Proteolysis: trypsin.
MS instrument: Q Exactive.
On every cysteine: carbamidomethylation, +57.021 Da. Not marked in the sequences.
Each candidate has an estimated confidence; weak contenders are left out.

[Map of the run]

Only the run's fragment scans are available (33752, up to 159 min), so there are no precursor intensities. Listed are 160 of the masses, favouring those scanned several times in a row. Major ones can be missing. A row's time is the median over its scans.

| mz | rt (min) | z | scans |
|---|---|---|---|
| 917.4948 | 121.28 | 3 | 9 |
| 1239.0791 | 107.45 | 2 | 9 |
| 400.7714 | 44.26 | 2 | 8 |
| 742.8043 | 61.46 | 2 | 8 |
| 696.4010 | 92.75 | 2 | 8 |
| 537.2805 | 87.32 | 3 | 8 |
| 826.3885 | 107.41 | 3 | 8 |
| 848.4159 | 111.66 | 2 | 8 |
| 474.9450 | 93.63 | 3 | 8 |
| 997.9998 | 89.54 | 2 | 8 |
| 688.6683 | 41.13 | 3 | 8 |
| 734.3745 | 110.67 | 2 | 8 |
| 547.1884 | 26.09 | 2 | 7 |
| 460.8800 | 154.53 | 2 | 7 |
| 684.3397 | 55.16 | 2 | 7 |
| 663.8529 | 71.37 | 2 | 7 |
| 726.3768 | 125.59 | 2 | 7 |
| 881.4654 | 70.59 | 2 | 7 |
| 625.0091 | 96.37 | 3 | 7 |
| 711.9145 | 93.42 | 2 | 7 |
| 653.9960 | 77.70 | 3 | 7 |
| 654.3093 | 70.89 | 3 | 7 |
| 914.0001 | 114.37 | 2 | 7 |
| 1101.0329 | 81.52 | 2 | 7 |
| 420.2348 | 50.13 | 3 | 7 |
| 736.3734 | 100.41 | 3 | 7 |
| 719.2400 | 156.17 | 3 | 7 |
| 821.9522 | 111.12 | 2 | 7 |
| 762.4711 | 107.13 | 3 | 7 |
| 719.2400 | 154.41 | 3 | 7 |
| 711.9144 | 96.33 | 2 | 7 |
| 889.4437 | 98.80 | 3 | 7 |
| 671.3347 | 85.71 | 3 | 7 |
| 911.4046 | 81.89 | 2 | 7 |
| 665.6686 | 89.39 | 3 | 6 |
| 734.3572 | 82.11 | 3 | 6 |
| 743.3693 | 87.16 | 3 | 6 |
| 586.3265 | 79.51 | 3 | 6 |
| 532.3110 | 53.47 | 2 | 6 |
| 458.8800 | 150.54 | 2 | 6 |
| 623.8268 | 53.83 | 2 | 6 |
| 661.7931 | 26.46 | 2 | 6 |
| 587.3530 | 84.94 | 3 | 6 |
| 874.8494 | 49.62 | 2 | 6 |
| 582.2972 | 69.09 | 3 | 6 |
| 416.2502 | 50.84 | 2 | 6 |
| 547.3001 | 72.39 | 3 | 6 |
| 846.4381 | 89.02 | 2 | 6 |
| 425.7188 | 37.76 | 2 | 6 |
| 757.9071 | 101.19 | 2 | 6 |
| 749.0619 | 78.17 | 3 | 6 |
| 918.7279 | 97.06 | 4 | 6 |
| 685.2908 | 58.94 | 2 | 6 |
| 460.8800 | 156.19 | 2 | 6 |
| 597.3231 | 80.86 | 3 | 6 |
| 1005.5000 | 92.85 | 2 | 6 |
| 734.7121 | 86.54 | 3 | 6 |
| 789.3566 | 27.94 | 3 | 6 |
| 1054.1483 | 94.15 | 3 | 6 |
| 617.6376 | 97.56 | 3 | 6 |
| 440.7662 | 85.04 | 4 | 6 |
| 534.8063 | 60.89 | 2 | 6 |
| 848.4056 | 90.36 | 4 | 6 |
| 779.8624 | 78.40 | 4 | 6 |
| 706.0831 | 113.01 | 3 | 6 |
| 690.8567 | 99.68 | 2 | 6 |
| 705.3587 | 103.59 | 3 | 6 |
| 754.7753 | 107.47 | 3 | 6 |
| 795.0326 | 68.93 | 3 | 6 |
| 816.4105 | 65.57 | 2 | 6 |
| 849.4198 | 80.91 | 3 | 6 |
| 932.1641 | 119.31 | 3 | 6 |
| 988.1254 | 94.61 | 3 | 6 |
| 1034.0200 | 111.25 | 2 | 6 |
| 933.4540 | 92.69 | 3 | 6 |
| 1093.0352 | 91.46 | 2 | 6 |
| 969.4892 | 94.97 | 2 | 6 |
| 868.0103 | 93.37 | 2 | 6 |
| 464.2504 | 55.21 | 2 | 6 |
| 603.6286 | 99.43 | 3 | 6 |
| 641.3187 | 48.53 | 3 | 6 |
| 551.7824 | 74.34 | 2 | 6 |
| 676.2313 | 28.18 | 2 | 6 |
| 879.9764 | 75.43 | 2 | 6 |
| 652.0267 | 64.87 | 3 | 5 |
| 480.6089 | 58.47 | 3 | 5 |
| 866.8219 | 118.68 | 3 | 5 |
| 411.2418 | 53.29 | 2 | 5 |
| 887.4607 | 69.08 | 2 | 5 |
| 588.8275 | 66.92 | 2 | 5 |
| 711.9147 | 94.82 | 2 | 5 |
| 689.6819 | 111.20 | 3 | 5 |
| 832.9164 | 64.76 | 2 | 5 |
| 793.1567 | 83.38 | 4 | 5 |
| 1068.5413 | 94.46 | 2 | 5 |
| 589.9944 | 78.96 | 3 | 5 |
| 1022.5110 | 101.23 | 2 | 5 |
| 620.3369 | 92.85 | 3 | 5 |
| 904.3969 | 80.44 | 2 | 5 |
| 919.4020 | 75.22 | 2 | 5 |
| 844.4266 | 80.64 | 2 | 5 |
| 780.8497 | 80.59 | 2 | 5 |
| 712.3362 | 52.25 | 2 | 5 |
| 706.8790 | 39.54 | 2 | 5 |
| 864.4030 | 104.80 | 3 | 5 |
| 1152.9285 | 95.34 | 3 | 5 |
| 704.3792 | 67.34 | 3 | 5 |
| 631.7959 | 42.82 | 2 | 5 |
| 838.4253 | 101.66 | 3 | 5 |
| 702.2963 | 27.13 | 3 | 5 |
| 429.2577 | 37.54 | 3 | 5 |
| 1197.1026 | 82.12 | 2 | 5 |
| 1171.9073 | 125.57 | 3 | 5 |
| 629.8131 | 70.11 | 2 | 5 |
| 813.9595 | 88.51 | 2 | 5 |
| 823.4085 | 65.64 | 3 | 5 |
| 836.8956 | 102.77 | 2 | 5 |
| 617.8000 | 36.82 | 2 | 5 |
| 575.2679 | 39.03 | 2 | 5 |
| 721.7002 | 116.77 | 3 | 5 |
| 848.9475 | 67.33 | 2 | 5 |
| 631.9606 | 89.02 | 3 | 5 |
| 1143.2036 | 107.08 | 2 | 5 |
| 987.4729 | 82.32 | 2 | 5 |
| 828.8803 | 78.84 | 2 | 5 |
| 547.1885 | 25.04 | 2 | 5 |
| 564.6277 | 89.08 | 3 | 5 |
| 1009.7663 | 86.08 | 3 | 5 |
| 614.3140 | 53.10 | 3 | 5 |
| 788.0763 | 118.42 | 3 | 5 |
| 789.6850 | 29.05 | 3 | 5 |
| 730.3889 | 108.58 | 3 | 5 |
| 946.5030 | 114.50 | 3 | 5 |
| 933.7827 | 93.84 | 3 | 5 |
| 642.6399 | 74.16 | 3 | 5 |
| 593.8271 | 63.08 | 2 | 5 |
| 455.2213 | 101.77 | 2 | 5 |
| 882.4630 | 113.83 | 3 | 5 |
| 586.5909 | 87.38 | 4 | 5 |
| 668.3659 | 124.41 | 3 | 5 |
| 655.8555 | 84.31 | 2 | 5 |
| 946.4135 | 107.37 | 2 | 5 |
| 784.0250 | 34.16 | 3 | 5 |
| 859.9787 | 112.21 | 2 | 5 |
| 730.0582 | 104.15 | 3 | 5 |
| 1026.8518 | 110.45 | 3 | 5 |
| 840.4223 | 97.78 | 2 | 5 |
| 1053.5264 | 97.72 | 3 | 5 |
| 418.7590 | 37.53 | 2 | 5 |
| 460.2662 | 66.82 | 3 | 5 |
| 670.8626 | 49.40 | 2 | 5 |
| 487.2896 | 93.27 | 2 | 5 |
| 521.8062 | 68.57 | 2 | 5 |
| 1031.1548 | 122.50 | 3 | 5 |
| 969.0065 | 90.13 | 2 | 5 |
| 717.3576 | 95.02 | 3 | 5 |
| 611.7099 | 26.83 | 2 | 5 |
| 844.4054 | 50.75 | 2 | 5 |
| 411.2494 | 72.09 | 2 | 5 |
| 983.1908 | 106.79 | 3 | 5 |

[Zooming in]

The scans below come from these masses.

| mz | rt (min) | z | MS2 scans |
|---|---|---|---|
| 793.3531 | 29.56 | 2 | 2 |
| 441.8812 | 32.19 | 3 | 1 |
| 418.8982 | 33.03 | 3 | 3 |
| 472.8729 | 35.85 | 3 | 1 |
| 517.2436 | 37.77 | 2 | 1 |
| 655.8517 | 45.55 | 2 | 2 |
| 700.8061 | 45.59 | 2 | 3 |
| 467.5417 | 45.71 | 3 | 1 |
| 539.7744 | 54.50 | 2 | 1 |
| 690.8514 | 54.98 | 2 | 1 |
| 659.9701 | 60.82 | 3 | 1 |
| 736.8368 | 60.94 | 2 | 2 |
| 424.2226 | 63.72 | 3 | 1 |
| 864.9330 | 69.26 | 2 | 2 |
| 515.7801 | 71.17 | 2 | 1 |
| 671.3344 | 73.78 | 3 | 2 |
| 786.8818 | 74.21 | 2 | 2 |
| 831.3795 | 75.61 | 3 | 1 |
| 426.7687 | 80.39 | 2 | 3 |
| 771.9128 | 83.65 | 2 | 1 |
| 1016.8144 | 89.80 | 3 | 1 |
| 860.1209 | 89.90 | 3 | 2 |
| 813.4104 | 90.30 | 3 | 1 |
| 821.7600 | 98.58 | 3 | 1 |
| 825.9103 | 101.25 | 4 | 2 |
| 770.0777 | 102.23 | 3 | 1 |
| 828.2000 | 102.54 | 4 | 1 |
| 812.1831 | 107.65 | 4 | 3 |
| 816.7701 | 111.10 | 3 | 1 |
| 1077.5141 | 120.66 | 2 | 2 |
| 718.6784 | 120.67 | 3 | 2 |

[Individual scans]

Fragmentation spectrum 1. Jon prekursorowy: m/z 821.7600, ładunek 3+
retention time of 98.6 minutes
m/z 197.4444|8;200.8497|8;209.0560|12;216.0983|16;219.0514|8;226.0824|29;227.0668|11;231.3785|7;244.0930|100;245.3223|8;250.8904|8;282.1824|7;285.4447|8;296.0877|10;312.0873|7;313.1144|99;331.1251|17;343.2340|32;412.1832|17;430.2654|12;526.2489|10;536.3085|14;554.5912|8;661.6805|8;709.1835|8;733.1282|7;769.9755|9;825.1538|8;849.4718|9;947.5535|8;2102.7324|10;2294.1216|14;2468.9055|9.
Peak identities: y3 = 343.2340 | y4 = 430.2654 | b2 = 244.0930 | b3 = 331.1251 | b2-H2O = 226.0824 | b2-NH3 = 227.0668 | b3-H2O = 313.1144 | b4-H2O = 412.1832 | b5-NH3 = 526.2489 | a2 = 216.0983
Top hit: DQSVLDIATSEEMRELLTSPVK selected as M+2 (confidence 60%)

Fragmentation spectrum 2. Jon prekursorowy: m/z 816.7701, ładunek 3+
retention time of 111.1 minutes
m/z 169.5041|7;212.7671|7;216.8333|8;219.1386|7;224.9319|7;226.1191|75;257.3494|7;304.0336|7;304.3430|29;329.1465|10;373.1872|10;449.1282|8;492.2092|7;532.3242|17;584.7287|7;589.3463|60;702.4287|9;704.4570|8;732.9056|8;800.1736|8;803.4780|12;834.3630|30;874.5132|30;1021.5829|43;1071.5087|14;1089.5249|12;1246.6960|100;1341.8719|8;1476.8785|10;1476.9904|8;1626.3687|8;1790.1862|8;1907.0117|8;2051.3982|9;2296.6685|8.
Peak identities: y4 = 532.3242 | y5 = 589.3463 | y6 = 702.4287 | y7 = 803.4780 | y8 = 874.5132 | y9 = 1021.5829 | y11 = 1246.6960 | b7 = 834.3630 | b10 = 1089.5249 | b10-H2O = 1071.5087 | internal PQ = 226.1191 | internal AEQ = 329.1465 | internal PQF = 373.1872 | internal YAEQ = 492.2092
Top hit: QDVYAEQLAAIPQFATLGPLFR (confidence 90%)

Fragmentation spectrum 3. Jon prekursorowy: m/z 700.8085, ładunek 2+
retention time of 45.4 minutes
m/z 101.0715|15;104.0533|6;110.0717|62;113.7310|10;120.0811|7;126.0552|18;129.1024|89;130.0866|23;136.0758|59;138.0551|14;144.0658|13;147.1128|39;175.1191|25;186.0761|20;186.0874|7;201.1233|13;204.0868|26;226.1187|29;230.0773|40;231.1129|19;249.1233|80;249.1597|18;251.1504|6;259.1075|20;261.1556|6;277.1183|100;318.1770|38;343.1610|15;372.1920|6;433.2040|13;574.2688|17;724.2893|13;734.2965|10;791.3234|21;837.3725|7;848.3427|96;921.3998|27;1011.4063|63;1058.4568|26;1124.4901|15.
Peak identities: y1 = 147.1128 | y2 = 261.1556 | y3 = 318.1770 | y4 = 433.2040 | y8 = 921.3998 | y9 = 1058.4568 | b2 = 230.0773 | b3 = 343.1610 | b6 = 724.2893 | b7 = 837.3725 | y1-H2O = 129.1024 | y1-NH3 = 130.0866 | imm M = 104.0533 | imm H = 110.0717
Top hit: NDLHDELMDGNK (confidence 99%)
Another precursor seems to contribute: EFIYGGCGGNGNR/2 at m/z 700.81, with y1 = 175.1191 | b2 = 277.1183 | y6 = 574.2688 | y7 = 734.2965 | y8 = 791.3234 | y9 = 848.3427 | y10 = 1011.4063 | y11 = 1124.4901

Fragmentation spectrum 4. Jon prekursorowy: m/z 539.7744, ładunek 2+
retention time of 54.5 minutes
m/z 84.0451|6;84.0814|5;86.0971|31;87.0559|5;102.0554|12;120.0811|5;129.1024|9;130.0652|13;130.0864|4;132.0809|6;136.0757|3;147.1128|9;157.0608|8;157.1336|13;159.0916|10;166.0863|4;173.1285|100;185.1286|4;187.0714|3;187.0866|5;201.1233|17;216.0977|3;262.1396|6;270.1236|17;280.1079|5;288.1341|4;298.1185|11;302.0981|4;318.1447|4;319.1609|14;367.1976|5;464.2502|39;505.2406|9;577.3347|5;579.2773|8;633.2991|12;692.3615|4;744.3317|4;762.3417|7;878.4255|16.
Peak identities: y1 = 147.1128 | y3 = 367.1976 | y4 = 464.2502 | y5 = 577.3347 | y6 = 692.3615 | y8 = 878.4255 | b2 = 201.1233 | y1-H2O = 129.1024 | y1-NH3 = 130.0864 | a2 = 173.1285 | internal GE = 187.0714 | internal GED = 302.0981 | internal PGY = 318.1447 | imm E-H2O = 84.0451 | imm K-NH3 = 84.0814 | imm L/I = 86.0971 | imm E = 102.0554 | imm Y = 136.0757
Top hit: SLGEDIPGYK (confidence 99%)
Another precursor seems to contribute: EWEGAWGDK/2 at m/z 539.24, with y2 = 262.1396 | y3 = 319.1609 | y4 = 505.2406 | y6 = 633.2991 | y7 = 762.3417

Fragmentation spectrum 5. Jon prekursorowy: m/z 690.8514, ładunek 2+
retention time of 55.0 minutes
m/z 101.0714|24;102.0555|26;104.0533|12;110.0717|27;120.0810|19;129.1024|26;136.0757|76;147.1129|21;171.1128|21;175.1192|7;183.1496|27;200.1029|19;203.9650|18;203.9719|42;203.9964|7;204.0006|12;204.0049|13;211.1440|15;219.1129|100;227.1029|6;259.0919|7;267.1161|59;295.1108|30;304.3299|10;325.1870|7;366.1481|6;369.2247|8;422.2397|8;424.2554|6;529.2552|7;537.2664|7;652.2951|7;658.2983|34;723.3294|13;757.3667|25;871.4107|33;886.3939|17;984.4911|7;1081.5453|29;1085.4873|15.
Peak identities: y1 = 175.1192 | y3 = 369.2247 | y4 = 529.2552 | y5 = 658.2983 | y6 = 757.3667 | y7 = 871.4107 | y8 = 984.4911 | y9 = 1081.5453 | b2 = 171.1128 | internal PLN = 325.1870 | internal PLNV = 424.2554 | imm E = 102.0555
Top hit: LGEPLNVECPPR (confidence 99%)

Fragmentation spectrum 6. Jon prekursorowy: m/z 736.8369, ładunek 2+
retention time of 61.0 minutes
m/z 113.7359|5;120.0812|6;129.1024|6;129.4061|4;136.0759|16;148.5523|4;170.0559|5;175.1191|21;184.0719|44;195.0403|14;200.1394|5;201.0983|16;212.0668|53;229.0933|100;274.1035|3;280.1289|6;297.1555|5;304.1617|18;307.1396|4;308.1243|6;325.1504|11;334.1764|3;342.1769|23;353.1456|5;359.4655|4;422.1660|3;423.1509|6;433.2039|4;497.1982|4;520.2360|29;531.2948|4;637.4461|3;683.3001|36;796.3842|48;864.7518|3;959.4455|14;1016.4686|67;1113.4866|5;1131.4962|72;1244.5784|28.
Peak identities: y1 = 175.1191 | y2 = 304.1617 | y3 = 433.2039 | y4 = 520.2360 | y5 = 683.3001 | y6 = 796.3842 | y7 = 959.4455 | y8 = 1016.4686 | y9 = 1131.4962 | y10 = 1244.5784 | b2 = 229.0933 | b3 = 342.1769 | y9-H2O = 1113.4866 | b2-NH3 = 212.0668 | b3-NH3 = 325.1504 | b5-NH3 = 497.1982 | a2 = 201.0983 | internal GYL = 334.1764 | imm Y = 136.0759
Top hit: NNLDGYLYSEER (confidence 99%)

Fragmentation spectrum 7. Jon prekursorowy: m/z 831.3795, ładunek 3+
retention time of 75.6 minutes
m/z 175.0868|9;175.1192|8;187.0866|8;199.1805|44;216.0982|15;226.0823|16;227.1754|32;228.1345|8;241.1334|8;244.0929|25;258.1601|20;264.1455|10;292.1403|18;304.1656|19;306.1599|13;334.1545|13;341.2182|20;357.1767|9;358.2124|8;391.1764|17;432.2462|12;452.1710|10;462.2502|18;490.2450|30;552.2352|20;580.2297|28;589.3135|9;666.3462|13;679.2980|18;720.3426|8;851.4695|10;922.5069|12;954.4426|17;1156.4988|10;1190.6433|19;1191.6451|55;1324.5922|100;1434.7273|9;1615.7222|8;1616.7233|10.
Peak identities: y1 = 175.1192 | y6 = 720.3426 | y8 = 954.4426 | y10 = 1156.4988 | y12 = 1324.5922 | y15 = 1615.7222 | b3 = 304.1656 | b4 = 490.2450 | b5 = 589.3135 | a4 = 462.2502 | internal VGA = 228.1345 | internal PGH = 292.1403 | internal GFW = 391.1764 | internal CPGH = 452.1710 | y15 iso1 = 1616.7233
Top hit: VGFWVGACPGHPASDAYTGWNSR (confidence 90%)

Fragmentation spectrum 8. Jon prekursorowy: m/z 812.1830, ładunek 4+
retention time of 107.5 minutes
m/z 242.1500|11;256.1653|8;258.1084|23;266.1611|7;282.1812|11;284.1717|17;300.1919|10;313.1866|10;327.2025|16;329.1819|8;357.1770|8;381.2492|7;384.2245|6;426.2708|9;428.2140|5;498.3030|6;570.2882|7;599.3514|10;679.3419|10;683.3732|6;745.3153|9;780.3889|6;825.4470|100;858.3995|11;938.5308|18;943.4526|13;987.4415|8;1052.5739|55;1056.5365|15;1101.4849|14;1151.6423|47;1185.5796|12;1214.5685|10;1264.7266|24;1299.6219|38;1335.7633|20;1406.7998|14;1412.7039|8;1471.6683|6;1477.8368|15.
Peak identities: -
Top hit: no confident match

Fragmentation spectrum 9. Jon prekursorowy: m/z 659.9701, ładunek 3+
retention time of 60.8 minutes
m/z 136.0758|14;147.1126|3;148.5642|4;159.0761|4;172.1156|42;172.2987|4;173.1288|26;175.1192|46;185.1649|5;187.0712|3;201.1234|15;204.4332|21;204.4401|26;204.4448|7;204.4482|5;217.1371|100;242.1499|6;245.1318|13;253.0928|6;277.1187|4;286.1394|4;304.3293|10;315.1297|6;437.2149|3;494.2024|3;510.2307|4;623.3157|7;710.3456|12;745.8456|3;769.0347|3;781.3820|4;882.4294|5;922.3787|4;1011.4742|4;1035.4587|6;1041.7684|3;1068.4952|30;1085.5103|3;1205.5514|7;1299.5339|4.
Peak identities: y1 = 175.1192 | y3 = 437.2149 | y5 = 623.3157 | y6 = 710.3456 | y7 = 781.3820 | y8 = 882.4294 | y9 = 1011.4742 | y10 = 1068.4952 | y11 = 1205.5514 | y14^2 = 745.8456 | b2 = 245.1318 | a2 = 217.1371 | internal AS = 159.0761 | internal DA = 187.0712 | internal LQ = 242.1499 | internal DH = 253.0928 | internal DAV = 286.1394 | internal QDA = 315.1297
Top hit: MLQDAVDHGETASSVFDR (confidence 99%)

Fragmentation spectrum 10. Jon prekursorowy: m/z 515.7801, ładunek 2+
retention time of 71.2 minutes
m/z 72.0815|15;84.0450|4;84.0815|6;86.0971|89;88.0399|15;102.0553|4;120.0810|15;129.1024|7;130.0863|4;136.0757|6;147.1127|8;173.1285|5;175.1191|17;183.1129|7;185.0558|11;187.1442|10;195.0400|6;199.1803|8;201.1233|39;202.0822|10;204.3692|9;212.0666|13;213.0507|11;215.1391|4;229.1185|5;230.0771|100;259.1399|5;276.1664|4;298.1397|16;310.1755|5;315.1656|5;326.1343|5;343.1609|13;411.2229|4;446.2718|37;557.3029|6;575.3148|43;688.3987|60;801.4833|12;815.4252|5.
Peak identities: y1 = 175.1191 | y2 = 276.1664 | y4 = 446.2718 | y5 = 575.3148 | y6 = 688.3987 | y7 = 801.4833 | b2 = 230.0771 | b3 = 343.1609 | y2-NH3 = 259.1399 | y5-H2O = 557.3029 | b2-H2O = 212.0666 | b2-NH3 = 213.0507 | b3-NH3 = 326.1343 | a1 = 88.0399 | a2 = 202.0822 | a3 = 315.1656 | internal LT-CO = 187.1442 | internal LT = 215.1391 | imm E-H2O = 84.0450 | imm L/I = 86.0971 | imm E = 102.0553
Top hit: DNILEGLTR (confidence 99%)

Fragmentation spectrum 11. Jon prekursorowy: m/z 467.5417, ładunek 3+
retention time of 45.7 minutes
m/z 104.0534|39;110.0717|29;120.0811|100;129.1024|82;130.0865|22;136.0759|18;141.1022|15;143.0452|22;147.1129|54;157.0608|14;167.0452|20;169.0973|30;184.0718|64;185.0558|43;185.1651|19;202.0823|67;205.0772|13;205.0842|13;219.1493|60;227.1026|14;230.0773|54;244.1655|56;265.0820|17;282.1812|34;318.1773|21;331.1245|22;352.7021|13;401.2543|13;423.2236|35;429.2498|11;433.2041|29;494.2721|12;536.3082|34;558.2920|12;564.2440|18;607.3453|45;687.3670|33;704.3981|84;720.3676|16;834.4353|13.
The same neutral mass as scan 3, in a different charge state and at about the same time. Shared peaks include scan 3's b2, y1, y3 and y4.
Peak identities: y1 = 147.1129 | y3 = 318.1773 | y4 = 433.2041 | y5 = 564.2440 | b2 = 230.0773 | y1-H2O = 129.1024 | y1-NH3 = 130.0865 | a2 = 202.0823 | imm M = 104.0534 | imm H = 110.0717
Top hit: NDLHDELMDGNK (confidence 90%)

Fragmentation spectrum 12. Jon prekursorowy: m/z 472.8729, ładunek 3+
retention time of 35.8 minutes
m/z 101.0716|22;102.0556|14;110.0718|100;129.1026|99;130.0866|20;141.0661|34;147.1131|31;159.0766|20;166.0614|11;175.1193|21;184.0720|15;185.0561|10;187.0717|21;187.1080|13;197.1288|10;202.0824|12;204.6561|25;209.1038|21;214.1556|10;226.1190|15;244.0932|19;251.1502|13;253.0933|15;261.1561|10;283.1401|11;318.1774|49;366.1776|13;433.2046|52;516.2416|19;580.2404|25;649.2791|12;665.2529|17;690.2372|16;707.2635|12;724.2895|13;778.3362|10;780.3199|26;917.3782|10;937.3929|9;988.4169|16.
Relative to scan 11, this peptide measures about 15.99 Da heavier. Shared peaks include that scan's y1, y3 and y4. Moved by the same mass: scan 11's y5 to 580.2404.
Peak identities: y1 = 147.1131 | y2 = 261.1561 | y3 = 318.1774 | y4 = 433.2046 | y5 = 580.2404 | y8 = 937.3929 | b6 = 724.2895 | y1-H2O = 129.1026 | y1-NH3 = 130.0866 | y5-CH4SO = 516.2416 | b6-NH3 = 707.2635 | a2 = 202.0824 | internal DLH = 366.1776 | imm E = 102.0556 | imm H = 110.0718
Top hit: NDLHDELM[Oxidation]DGNK (confidence 99%)

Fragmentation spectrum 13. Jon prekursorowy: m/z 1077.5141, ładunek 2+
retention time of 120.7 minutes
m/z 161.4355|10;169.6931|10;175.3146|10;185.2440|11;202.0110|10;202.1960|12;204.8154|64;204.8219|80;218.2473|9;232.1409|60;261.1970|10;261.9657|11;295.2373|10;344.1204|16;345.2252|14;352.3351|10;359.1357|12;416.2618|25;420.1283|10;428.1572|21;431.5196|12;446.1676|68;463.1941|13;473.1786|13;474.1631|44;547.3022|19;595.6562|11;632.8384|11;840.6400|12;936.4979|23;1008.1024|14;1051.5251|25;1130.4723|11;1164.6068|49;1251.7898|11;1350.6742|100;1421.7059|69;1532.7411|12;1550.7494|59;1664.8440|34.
Peak identities: y2 = 232.1409 | y3 = 345.2252 | y4 = 416.2618 | y5 = 547.3022 | y8 = 936.4979 | y9 = 1051.5251 | y10 = 1164.6068 | y12 = 1350.6742 | y13 = 1421.7059 | y14 = 1550.7494 | b4 = 344.1204 | y14-H2O = 1532.7411 | b5-H2O = 473.1786 | b5-NH3 = 474.1631
Top hit: DGNGFIEAGELDEFLMALGR (confidence 99%)

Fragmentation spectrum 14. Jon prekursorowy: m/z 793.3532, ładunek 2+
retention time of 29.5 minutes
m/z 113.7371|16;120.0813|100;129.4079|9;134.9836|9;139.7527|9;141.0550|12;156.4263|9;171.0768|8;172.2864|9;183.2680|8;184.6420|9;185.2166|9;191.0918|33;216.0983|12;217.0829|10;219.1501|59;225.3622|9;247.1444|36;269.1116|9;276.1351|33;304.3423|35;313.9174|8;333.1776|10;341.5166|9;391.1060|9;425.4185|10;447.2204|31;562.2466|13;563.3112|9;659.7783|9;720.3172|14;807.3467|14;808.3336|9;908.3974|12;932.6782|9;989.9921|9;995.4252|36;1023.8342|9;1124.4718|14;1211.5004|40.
Peak identities: y3 = 333.1776 | y4 = 447.2204 | y5 = 562.2466 | y7 = 720.3172 | y8 = 807.3467 | y9 = 908.3974 | y10 = 995.4252 | y11 = 1124.4718 | y12 = 1211.5004 | b2 = 247.1444 | a2 = 219.1501 | internal QS = 216.0983 | internal SE = 217.0829 | internal FQ = 276.1351 | imm F = 120.0813
Top hit: VFQSESTSSADNADK (confidence 99%)

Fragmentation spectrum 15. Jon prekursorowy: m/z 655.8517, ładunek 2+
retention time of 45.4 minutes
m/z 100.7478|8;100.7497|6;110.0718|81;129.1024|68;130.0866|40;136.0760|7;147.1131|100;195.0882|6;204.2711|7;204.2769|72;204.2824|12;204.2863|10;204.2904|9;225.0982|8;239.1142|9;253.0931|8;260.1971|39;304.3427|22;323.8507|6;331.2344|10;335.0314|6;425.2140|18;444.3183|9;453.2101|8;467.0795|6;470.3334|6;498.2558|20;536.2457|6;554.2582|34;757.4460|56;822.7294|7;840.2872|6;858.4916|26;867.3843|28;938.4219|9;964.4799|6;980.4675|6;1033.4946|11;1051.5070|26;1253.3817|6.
Peak identities: y1 = 147.1131 | y2 = 260.1971 | y3 = 331.2344 | y4 = 444.3183 | y7 = 757.4460 | y8 = 858.4916 | b4 = 453.2101 | b5 = 554.2582 | b8 = 867.3843 | b9 = 980.4675 | b10 = 1051.5070 | y1-H2O = 129.1024 | y1-NH3 = 130.0866 | b5-H2O = 536.2457 | b10-H2O = 1033.4946 | a4 = 425.2140 | internal DH-CO = 225.0982 | internal HT = 239.1142 | internal DH = 253.0931 | internal PSELA = 498.2558 | imm H = 110.0718
Top hit: ISDHTPSELAIK (confidence 99%)

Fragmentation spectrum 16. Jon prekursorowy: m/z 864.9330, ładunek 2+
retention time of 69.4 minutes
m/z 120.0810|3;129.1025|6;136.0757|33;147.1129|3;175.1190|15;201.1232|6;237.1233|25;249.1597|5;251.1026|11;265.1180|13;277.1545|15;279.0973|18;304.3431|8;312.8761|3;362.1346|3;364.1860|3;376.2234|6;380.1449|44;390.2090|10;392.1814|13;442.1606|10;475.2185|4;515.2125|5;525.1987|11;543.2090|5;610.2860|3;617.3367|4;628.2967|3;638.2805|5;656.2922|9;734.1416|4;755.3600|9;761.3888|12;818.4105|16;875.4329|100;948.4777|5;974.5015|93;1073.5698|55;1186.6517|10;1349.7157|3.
Peak identities: y1 = 175.1190 | y4 = 390.2090 | y7 = 617.3367 | y9 = 761.3888 | y10 = 818.4105 | y11 = 875.4329 | y12 = 974.5015 | y13 = 1073.5698 | y14 = 1186.6517 | y15 = 1349.7157 | b2 = 265.1180 | b3 = 380.1449 | b4 = 543.2090 | b5 = 656.2922 | b6 = 755.3600 | b3-H2O = 362.1346 | b4-H2O = 525.1987 | b5-H2O = 638.2805 | a2 = 237.1233 | a4 = 515.2125 | a5 = 628.2967 | internal YL-CO = 249.1597 | internal YD-CO = 251.1026 | internal YL = 277.1545 | internal YD = 279.0973 | internal YLV = 376.2234 | internal DYL = 392.1814 | internal YDY = 442.1606 | imm Y = 136.0757
Top hit: TYDYLVVGGGSGGLGSAR (confidence 99%)

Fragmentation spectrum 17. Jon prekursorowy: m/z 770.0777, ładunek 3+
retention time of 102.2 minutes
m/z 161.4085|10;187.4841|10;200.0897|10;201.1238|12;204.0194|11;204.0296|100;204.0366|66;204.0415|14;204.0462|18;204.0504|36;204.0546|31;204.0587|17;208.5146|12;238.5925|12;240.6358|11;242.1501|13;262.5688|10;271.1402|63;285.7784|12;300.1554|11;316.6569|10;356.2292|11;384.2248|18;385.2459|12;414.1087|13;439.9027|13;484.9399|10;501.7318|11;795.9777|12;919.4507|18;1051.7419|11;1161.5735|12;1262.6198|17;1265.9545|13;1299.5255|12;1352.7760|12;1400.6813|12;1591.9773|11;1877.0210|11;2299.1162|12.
Peak identities: y8 = 919.4507 | y10 = 1161.5735 | y11 = 1262.6198 | b3 = 271.1402 | b4 = 384.2248 | a4 = 356.2292
Top hit: AAQLLADIIHTEISLETNEAR (confidence 90%)

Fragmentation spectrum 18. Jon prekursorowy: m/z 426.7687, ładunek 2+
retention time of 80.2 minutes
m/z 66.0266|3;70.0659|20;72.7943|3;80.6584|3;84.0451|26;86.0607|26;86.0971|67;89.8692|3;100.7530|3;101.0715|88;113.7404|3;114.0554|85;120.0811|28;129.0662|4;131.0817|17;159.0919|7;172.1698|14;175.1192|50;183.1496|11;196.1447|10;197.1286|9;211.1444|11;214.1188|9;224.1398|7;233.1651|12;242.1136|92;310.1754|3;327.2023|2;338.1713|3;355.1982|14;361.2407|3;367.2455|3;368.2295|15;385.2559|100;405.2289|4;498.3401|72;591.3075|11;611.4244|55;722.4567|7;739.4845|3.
Peak identities: y1 = 175.1192 | y3 = 385.2559 | y4 = 498.3401 | y5 = 611.4244 | y6 = 739.4845 | b1 = 114.0554 | b2 = 242.1136 | b3 = 355.1982 | y3-H2O = 367.2455 | y3-NH3 = 368.2295 | y6-NH3 = 722.4567 | b3-NH3 = 338.1713 | a1 = 86.0607 | a2 = 214.1188 | a3 = 327.2023 | internal LP-CO = 183.1496 | internal LP = 211.1444 | imm P = 70.0659 | imm Q-NH3 = 84.0451 | imm L/I = 86.0971 | imm Q = 101.0715
Top hit: [Acetyl]-AQLLPIR (confidence 99%)

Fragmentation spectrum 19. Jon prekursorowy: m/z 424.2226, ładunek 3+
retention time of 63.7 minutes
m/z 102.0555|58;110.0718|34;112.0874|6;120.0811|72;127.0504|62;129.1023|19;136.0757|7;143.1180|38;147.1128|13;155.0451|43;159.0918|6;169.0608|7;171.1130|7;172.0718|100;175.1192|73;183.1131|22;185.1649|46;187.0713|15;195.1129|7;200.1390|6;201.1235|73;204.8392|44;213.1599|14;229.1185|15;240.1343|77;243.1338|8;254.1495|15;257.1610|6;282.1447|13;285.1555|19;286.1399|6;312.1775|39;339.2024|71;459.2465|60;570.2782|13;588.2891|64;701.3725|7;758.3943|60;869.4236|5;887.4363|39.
Peak identities: y1 = 175.1192 | y2 = 312.1775 | y3 = 459.2465 | y4 = 588.2891 | y5 = 701.3725 | y6 = 758.3943 | y7 = 887.4363 | b2 = 172.0718 | b3 = 285.1555 | y4-H2O = 570.2782 | y7-H2O = 869.4236 | b2-NH3 = 155.0451 | a3 = 257.1610 | internal GL-CO = 143.1180 | internal EG-H2O = 169.0608 | internal GL = 171.1130 | internal LV-CO = 185.1649 | internal EG = 187.0713 | internal VE-CO = 201.1235 | internal LV = 213.1599 | internal VE = 229.1185 | internal LE = 243.1338 | internal VEG = 286.1399 | imm E = 102.0555 | imm H = 110.0718 | imm R-NH3 = 112.0874 | imm F = 120.0811
Top hit: GNLVEGLEFHR (confidence 99%)

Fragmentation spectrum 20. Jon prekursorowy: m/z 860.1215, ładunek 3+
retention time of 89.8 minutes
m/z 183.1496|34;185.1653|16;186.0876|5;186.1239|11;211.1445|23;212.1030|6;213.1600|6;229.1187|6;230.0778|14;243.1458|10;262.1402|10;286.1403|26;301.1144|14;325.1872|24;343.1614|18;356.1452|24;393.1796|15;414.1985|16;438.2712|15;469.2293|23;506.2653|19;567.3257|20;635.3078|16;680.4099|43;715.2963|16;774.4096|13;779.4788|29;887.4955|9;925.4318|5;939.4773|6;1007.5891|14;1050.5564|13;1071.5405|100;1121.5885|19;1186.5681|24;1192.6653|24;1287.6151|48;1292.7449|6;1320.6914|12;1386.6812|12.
Peak identities: y2 = 262.1402 | y3 = 393.1796 | y4 = 506.2653 | y5 = 635.3078 | y9 = 1071.5405 | y10 = 1186.5681 | y11 = 1287.6151 | y12 = 1386.6812 | b3 = 243.1458 | b6 = 567.3257 | b7 = 680.4099 | b8 = 779.4788 | b10 = 1007.5891 | b12 = 1192.6653 | b9-NH3^2 = 438.2712 | internal PL-CO = 183.1496 | internal IV-CO = 185.1653 | internal NA = 186.0876 | internal GK = 186.1239 | internal PL = 211.1445 | internal PN = 212.1030 | internal IV = 213.1600 | internal LD = 229.1187 | internal DN = 230.0778 | internal DNA = 301.1144 | internal PNL = 325.1872 | internal LDN = 343.1614 | internal PEE = 356.1452 | internal LDNA = 414.1985 | internal LPEE = 469.2293 | internal PEELMD = 715.2963
Top hit: GGKPNLIVLDNAVTDPLPEELMDK (confidence 99%)

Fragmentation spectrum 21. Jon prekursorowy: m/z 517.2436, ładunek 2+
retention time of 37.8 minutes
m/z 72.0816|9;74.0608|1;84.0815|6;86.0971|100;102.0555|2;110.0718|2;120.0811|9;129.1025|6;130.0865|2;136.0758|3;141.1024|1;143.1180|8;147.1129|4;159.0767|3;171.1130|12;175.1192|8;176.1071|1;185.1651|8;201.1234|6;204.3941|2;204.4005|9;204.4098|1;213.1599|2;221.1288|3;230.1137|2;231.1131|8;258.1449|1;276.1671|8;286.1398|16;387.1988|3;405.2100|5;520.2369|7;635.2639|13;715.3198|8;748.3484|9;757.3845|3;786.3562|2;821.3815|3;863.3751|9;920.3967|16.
Peak identities: y1 = 175.1192 | y2 = 276.1671 | y3 = 405.2100 | y4 = 520.2369 | y5 = 635.2639 | y6 = 748.3484 | y7 = 863.3751 | y8 = 920.3967 | b2 = 171.1130 | b3 = 286.1398 | y3-H2O = 387.1988 | a2 = 143.1180 | a3 = 258.1449 | imm T = 74.0608 | imm L/I = 86.0971 | imm E = 102.0555
Top hit: LGDLDDETR (confidence 99%)

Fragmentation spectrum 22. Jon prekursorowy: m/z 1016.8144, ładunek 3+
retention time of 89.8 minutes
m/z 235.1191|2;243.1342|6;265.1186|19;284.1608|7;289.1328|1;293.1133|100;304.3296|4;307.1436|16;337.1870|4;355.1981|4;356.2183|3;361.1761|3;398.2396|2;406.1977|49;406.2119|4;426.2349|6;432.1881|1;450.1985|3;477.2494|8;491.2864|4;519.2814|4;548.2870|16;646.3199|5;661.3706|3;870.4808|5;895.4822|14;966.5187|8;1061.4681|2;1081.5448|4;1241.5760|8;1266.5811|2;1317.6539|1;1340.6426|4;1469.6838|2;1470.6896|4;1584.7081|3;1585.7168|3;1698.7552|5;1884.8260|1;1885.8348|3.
Peak identities: y2 = 307.1436 | y3 = 406.2119 | y4 = 477.2494 | y5 = 548.2870 | y6 = 661.3706 | y8 = 895.4822 | y9 = 966.5187 | y10 = 1081.5448 | y11 = 1241.5760 | y12 = 1340.6426 | y13 = 1469.6838 | y14 = 1584.7081 | y15 = 1698.7552 | y16 = 1884.8260 | b2 = 293.1133 | b3 = 406.1977 | b4 = 519.2814 | y2-H2O = 289.1328 | a2 = 265.1186 | a4 = 491.2864 | internal PH = 235.1191 | internal EL = 243.1342 | internal PVS = 284.1608 | internal PVSA = 355.1981 | internal ELL = 356.2183 | internal PVSAA = 426.2349 | y14 iso1 = 1585.7168 | y16 iso1 = 1885.8348
Top hit: YELLPVSAAGYWNDEVCDAPHIAAVCK (confidence 99%)

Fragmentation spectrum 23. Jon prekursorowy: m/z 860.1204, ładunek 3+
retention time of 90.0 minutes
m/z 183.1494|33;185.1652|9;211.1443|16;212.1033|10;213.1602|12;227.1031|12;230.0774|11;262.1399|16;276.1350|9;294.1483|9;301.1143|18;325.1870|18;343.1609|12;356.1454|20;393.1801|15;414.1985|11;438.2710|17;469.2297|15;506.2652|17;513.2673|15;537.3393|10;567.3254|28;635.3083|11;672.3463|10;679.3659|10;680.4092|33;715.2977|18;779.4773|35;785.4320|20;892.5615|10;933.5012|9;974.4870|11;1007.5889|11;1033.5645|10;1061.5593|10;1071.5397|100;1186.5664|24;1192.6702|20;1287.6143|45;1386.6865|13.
Same precursor as scan 20 and at about the same time. Shared peaks include that scan's y2, y3, y4, y5, y9, y10, y11 and y12.
Peak identities: y2 = 262.1399 | y3 = 393.1801 | y4 = 506.2652 | y5 = 635.3083 | y8 = 974.4870 | y9 = 1071.5397 | y10 = 1186.5664 | y11 = 1287.6143 | y12 = 1386.6865 | b6 = 567.3254 | b7 = 680.4092 | b8 = 779.4773 | b9 = 892.5615 | b10 = 1007.5889 | b12 = 1192.6702 | b9-NH3^2 = 438.2710 | internal PL-CO = 183.1494 | internal IV-CO = 185.1652 | internal PL = 211.1443 | internal PN = 212.1033 | internal IV = 213.1602 | internal PE = 227.1031 | internal DN = 230.0774 | internal DNA = 301.1143 | internal PNL = 325.1870 | internal LDN = 343.1609 | internal PEE = 356.1454 | internal LDNA = 414.1985 | internal LPEE = 469.2297 | internal PNLIV = 537.3393 | internal PLPEEL = 679.3659 | internal PEELMD = 715.2977
Top hit: GGKPNLIVLDNAVTDPLPEELMDK (confidence 99%)

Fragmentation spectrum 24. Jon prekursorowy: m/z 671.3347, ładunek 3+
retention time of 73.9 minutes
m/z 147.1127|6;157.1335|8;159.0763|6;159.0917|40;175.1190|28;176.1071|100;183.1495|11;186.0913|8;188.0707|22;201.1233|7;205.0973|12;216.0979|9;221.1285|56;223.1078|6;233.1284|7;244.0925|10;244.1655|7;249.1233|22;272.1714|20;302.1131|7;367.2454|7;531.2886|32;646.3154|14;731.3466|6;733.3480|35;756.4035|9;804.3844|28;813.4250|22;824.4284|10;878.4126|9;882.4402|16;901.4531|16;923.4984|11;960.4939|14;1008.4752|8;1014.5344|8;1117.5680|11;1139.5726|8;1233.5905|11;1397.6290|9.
Peak identities: y1 = 175.1190 | y4 = 531.2886 | y5 = 646.3154 | y6 = 733.3480 | y7 = 804.3844 | y9 = 1008.4752 | y12 = 1397.6290 | y15^2 = 882.4402 | b2 = 249.1233 | a2 = 221.1285 | internal PLR = 367.2454 | internal PLRPYE = 756.4035
Top hit: FTPLRPYEGFASDLNER (confidence 99%)

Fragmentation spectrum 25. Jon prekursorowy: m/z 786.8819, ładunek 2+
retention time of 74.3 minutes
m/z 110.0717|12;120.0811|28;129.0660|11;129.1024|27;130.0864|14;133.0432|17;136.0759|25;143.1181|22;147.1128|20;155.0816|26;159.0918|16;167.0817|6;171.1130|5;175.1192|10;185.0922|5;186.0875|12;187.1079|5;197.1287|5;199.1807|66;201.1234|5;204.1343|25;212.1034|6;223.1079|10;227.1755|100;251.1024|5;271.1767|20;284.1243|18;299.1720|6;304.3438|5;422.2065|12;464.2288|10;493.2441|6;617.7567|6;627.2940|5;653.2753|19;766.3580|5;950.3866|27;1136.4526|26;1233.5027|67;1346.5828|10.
Peak identities: -
Top hit: no reliable match

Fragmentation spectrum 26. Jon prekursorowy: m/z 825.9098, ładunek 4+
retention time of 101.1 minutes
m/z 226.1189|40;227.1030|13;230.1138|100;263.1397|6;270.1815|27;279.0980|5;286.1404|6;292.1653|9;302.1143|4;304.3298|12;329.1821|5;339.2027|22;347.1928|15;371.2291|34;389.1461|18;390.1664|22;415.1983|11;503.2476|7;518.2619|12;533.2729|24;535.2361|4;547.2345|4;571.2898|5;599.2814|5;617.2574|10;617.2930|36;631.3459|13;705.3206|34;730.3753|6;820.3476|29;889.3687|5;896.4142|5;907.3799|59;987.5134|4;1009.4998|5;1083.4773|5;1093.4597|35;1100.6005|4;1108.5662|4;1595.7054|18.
Peak identities: y3 = 347.1928 | y4 = 533.2729 | y6 = 705.3206 | y7 = 820.3476 | y8 = 907.3799 | y9 = 1093.4597 | y9^2 = 547.2345 | y13 = 1595.7054 | b3 = 270.1815 | b4 = 371.2291 | b9 = 987.5134 | b10 = 1100.6005 | y3-H2O = 329.1821 | y8-H2O = 889.3687 | internal PQ = 226.1189 | internal PE = 227.1030 | internal YD = 279.0980 | internal YK = 292.1653 | internal DW = 302.1143 | internal PQL = 339.2027 | internal WSD = 389.1461 | internal PEY = 390.1664 | internal PEYI = 503.2476 | internal YKPE = 518.2619 | internal PQLYD = 617.2930 | internal PQLYDI = 730.3753
Top hit: AVVTPQLYDIVNTYKPEYIWSDGDWEAK (confidence 90%)

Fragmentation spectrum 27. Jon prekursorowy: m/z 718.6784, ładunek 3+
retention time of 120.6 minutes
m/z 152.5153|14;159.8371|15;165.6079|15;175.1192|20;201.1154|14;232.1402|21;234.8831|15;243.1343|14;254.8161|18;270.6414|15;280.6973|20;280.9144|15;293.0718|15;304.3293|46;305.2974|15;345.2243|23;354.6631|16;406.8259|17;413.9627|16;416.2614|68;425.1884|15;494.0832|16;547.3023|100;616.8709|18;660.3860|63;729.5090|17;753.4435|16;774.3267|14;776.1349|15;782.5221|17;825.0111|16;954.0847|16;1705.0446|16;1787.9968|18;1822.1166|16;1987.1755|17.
Same neutral mass as scan 13, at another charge and at about the same time. The peaks in common include scan 13's y2, y3, y4 and y5.
Peak identities: y1 = 175.1192 | y2 = 232.1402 | y3 = 345.2243 | y4 = 416.2614 | y5 = 547.3023 | y6 = 660.3860
Top hit: DGNGFIEAGELDEFLMALGR (confidence 90%)

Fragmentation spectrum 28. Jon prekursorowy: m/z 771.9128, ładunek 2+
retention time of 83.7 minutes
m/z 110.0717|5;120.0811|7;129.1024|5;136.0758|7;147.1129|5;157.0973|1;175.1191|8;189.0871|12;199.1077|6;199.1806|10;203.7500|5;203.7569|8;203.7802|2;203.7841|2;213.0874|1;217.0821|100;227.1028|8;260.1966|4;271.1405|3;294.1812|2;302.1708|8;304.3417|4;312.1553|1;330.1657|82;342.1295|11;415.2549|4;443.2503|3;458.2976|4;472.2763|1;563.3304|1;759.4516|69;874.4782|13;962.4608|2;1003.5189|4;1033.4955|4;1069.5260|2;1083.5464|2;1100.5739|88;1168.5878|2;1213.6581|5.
Peak identities: -
Top hit: unidentified

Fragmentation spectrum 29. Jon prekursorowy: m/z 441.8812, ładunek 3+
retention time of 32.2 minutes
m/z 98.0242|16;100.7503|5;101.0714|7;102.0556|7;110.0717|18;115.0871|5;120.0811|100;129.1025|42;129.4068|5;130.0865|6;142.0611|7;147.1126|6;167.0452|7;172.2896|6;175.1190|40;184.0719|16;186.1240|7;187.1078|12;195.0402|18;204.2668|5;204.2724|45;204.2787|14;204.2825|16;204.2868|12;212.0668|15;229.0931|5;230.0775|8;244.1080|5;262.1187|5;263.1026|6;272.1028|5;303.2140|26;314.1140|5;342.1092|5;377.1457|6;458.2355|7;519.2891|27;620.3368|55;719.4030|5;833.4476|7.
Peak identities: y1 = 175.1190 | y2 = 303.2140 | y4 = 519.2891 | y5 = 620.3368 | y6 = 719.4030 | y7 = 833.4476 | b2 = 229.0931 | b2-NH3 = 212.0668 | internal DN = 230.0775 | internal NF = 262.1187 | internal FD = 263.1026 | internal NFD = 377.1457 | imm E = 102.0556 | imm F = 120.0811
Top hit: NNFDNVTSEKR (confidence 99%)

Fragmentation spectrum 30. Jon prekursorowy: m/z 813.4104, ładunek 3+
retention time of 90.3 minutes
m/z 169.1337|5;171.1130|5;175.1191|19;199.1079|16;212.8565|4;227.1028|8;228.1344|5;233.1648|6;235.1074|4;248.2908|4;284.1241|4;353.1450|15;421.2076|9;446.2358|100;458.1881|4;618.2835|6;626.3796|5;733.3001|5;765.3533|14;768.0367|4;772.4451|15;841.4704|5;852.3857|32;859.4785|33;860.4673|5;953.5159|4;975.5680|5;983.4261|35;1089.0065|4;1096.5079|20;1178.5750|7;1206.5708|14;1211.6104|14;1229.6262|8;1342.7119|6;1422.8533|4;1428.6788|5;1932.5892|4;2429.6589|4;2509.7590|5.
Peak identities: y1 = 175.1191 | y4 = 446.2358 | y6 = 618.2835 | y7 = 765.3533 | y8 = 852.3857 | y9 = 983.4261 | y10 = 1096.5079 | b6 = 772.4451 | b7 = 859.4785 | b11 = 1229.6262 | b12 = 1342.7119 | b7-H2O = 841.4704 | b11-H2O = 1211.6104 | internal PE-CO = 199.1079 | internal PE = 227.1028 | internal QV = 228.1344 | internal FS = 235.1074 | internal PEG = 284.1241
Top hit: RQIQVFSPEGSLLMSFGDPSSR (confidence 90%)

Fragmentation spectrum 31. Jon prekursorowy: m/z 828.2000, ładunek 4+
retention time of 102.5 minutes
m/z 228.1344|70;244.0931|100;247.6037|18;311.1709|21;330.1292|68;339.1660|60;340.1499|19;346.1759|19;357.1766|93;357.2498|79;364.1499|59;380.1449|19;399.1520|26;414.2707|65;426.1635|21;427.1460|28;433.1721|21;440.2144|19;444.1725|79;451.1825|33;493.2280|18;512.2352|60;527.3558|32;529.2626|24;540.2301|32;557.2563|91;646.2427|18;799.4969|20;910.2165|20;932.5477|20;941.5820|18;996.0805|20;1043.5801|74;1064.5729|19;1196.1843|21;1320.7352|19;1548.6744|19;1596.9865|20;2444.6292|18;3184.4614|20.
Peak identities: y3 = 357.2498 | y4 = 414.2707 | y5 = 527.3558 | y23^2 = 1320.7352 | b3 = 330.1292 | b4 = 444.1725 | b5 = 557.2563 | b4-H2O = 426.1635 | b4-NH3 = 427.1460 | b5-NH3 = 540.2301 | a5 = 529.2626 | internal ENI-H2O = 339.1660 | internal ENI = 357.1766 | internal YEA = 364.1499 | internal SYE = 380.1449 | internal SYEA = 451.1825 | internal LSYE = 493.2280
Top hit: AEENILSYEAVVQHELQ[Deamidated]YTRPVIVLGPLK (confidence 55%) / AEENILSYEAVVQ[Deamidated]HELQYTRPVIVLGPLK (confidence 10%)

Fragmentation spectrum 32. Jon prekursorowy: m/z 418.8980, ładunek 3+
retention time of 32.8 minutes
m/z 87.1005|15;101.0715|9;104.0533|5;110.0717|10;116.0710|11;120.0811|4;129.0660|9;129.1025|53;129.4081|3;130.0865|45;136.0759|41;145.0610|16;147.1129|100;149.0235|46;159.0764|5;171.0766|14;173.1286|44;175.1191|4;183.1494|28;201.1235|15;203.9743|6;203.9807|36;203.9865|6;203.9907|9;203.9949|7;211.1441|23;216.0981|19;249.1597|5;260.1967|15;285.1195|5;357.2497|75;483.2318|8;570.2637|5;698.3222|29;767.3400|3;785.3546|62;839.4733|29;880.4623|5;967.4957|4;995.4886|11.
Peak identities: y1 = 147.1129 | y2 = 260.1967 | y3 = 357.2497 | y7 = 839.4733 | b2 = 201.1235 | b10 = 995.4886 | y1-H2O = 129.1025 | y1-NH3 = 130.0865 | a2 = 173.1286 | a10 = 967.4957 | internal SGA = 216.0981 | internal PNRD = 483.2318
Top hit: ISGASPNRDPLK (confidence 90%)

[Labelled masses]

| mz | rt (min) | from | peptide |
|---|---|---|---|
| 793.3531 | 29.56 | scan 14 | VFQSESTSSADNADK |
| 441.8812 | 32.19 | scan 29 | NNFDNVTSEKR |
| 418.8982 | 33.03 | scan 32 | ISGASPNRDPLK |
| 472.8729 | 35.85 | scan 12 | NDLHDELM[Oxidation]DGNK |
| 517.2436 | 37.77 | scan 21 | LGDLDDETR |
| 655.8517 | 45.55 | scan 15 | ISDHTPSELAIK |
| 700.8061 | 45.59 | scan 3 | NDLHDELMDGNK |
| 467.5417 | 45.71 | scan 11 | NDLHDELMDGNK |
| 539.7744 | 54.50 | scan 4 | SLGEDIPGYK |
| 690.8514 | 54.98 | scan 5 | LGEPLNVECPPR |
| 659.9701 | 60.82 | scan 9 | MLQDAVDHGETASSVFDR |
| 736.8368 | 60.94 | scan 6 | NNLDGYLYSEER |
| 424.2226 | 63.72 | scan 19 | GNLVEGLEFHR |
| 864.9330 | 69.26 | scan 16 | TYDYLVVGGGSGGLGSAR |
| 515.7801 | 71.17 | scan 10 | DNILEGLTR |
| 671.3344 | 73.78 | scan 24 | FTPLRPYEGFASDLNER |
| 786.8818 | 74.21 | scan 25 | unlabelled |
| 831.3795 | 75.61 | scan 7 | VGFWVGACPGHPASDAYTGWNSR |
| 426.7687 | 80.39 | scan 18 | [Acetyl]-AQLLPIR |
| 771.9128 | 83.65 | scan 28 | unlabelled |
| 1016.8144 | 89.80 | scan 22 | YELLPVSAAGYWNDEVCDAPHIAAVCK |
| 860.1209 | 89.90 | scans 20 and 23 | GGKPNLIVLDNAVTDPLPEELMDK |
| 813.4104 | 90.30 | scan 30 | RQIQVFSPEGSLLMSFGDPSSR |
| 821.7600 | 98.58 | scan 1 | DQSVLDIATSEEMRELLTSPVK selected as M+2 (uncertain) |
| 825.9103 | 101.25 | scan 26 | AVVTPQLYDIVNTYKPEYIWSDGDWEAK |
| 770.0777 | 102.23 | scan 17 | AAQLLADIIHTEISLETNEAR |
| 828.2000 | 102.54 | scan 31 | AEENILSYEAVVQHELQ[Deamidated]YTRPVIVLGPLK (uncertain) |
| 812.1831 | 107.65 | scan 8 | unlabelled |
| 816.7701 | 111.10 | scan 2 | QDVYAEQLAAIPQFATLGPLFR |
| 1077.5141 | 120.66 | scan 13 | DGNGFIEAGELDEFLMALGR |
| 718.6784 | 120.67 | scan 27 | DGNGFIEAGELDEFLMALGR |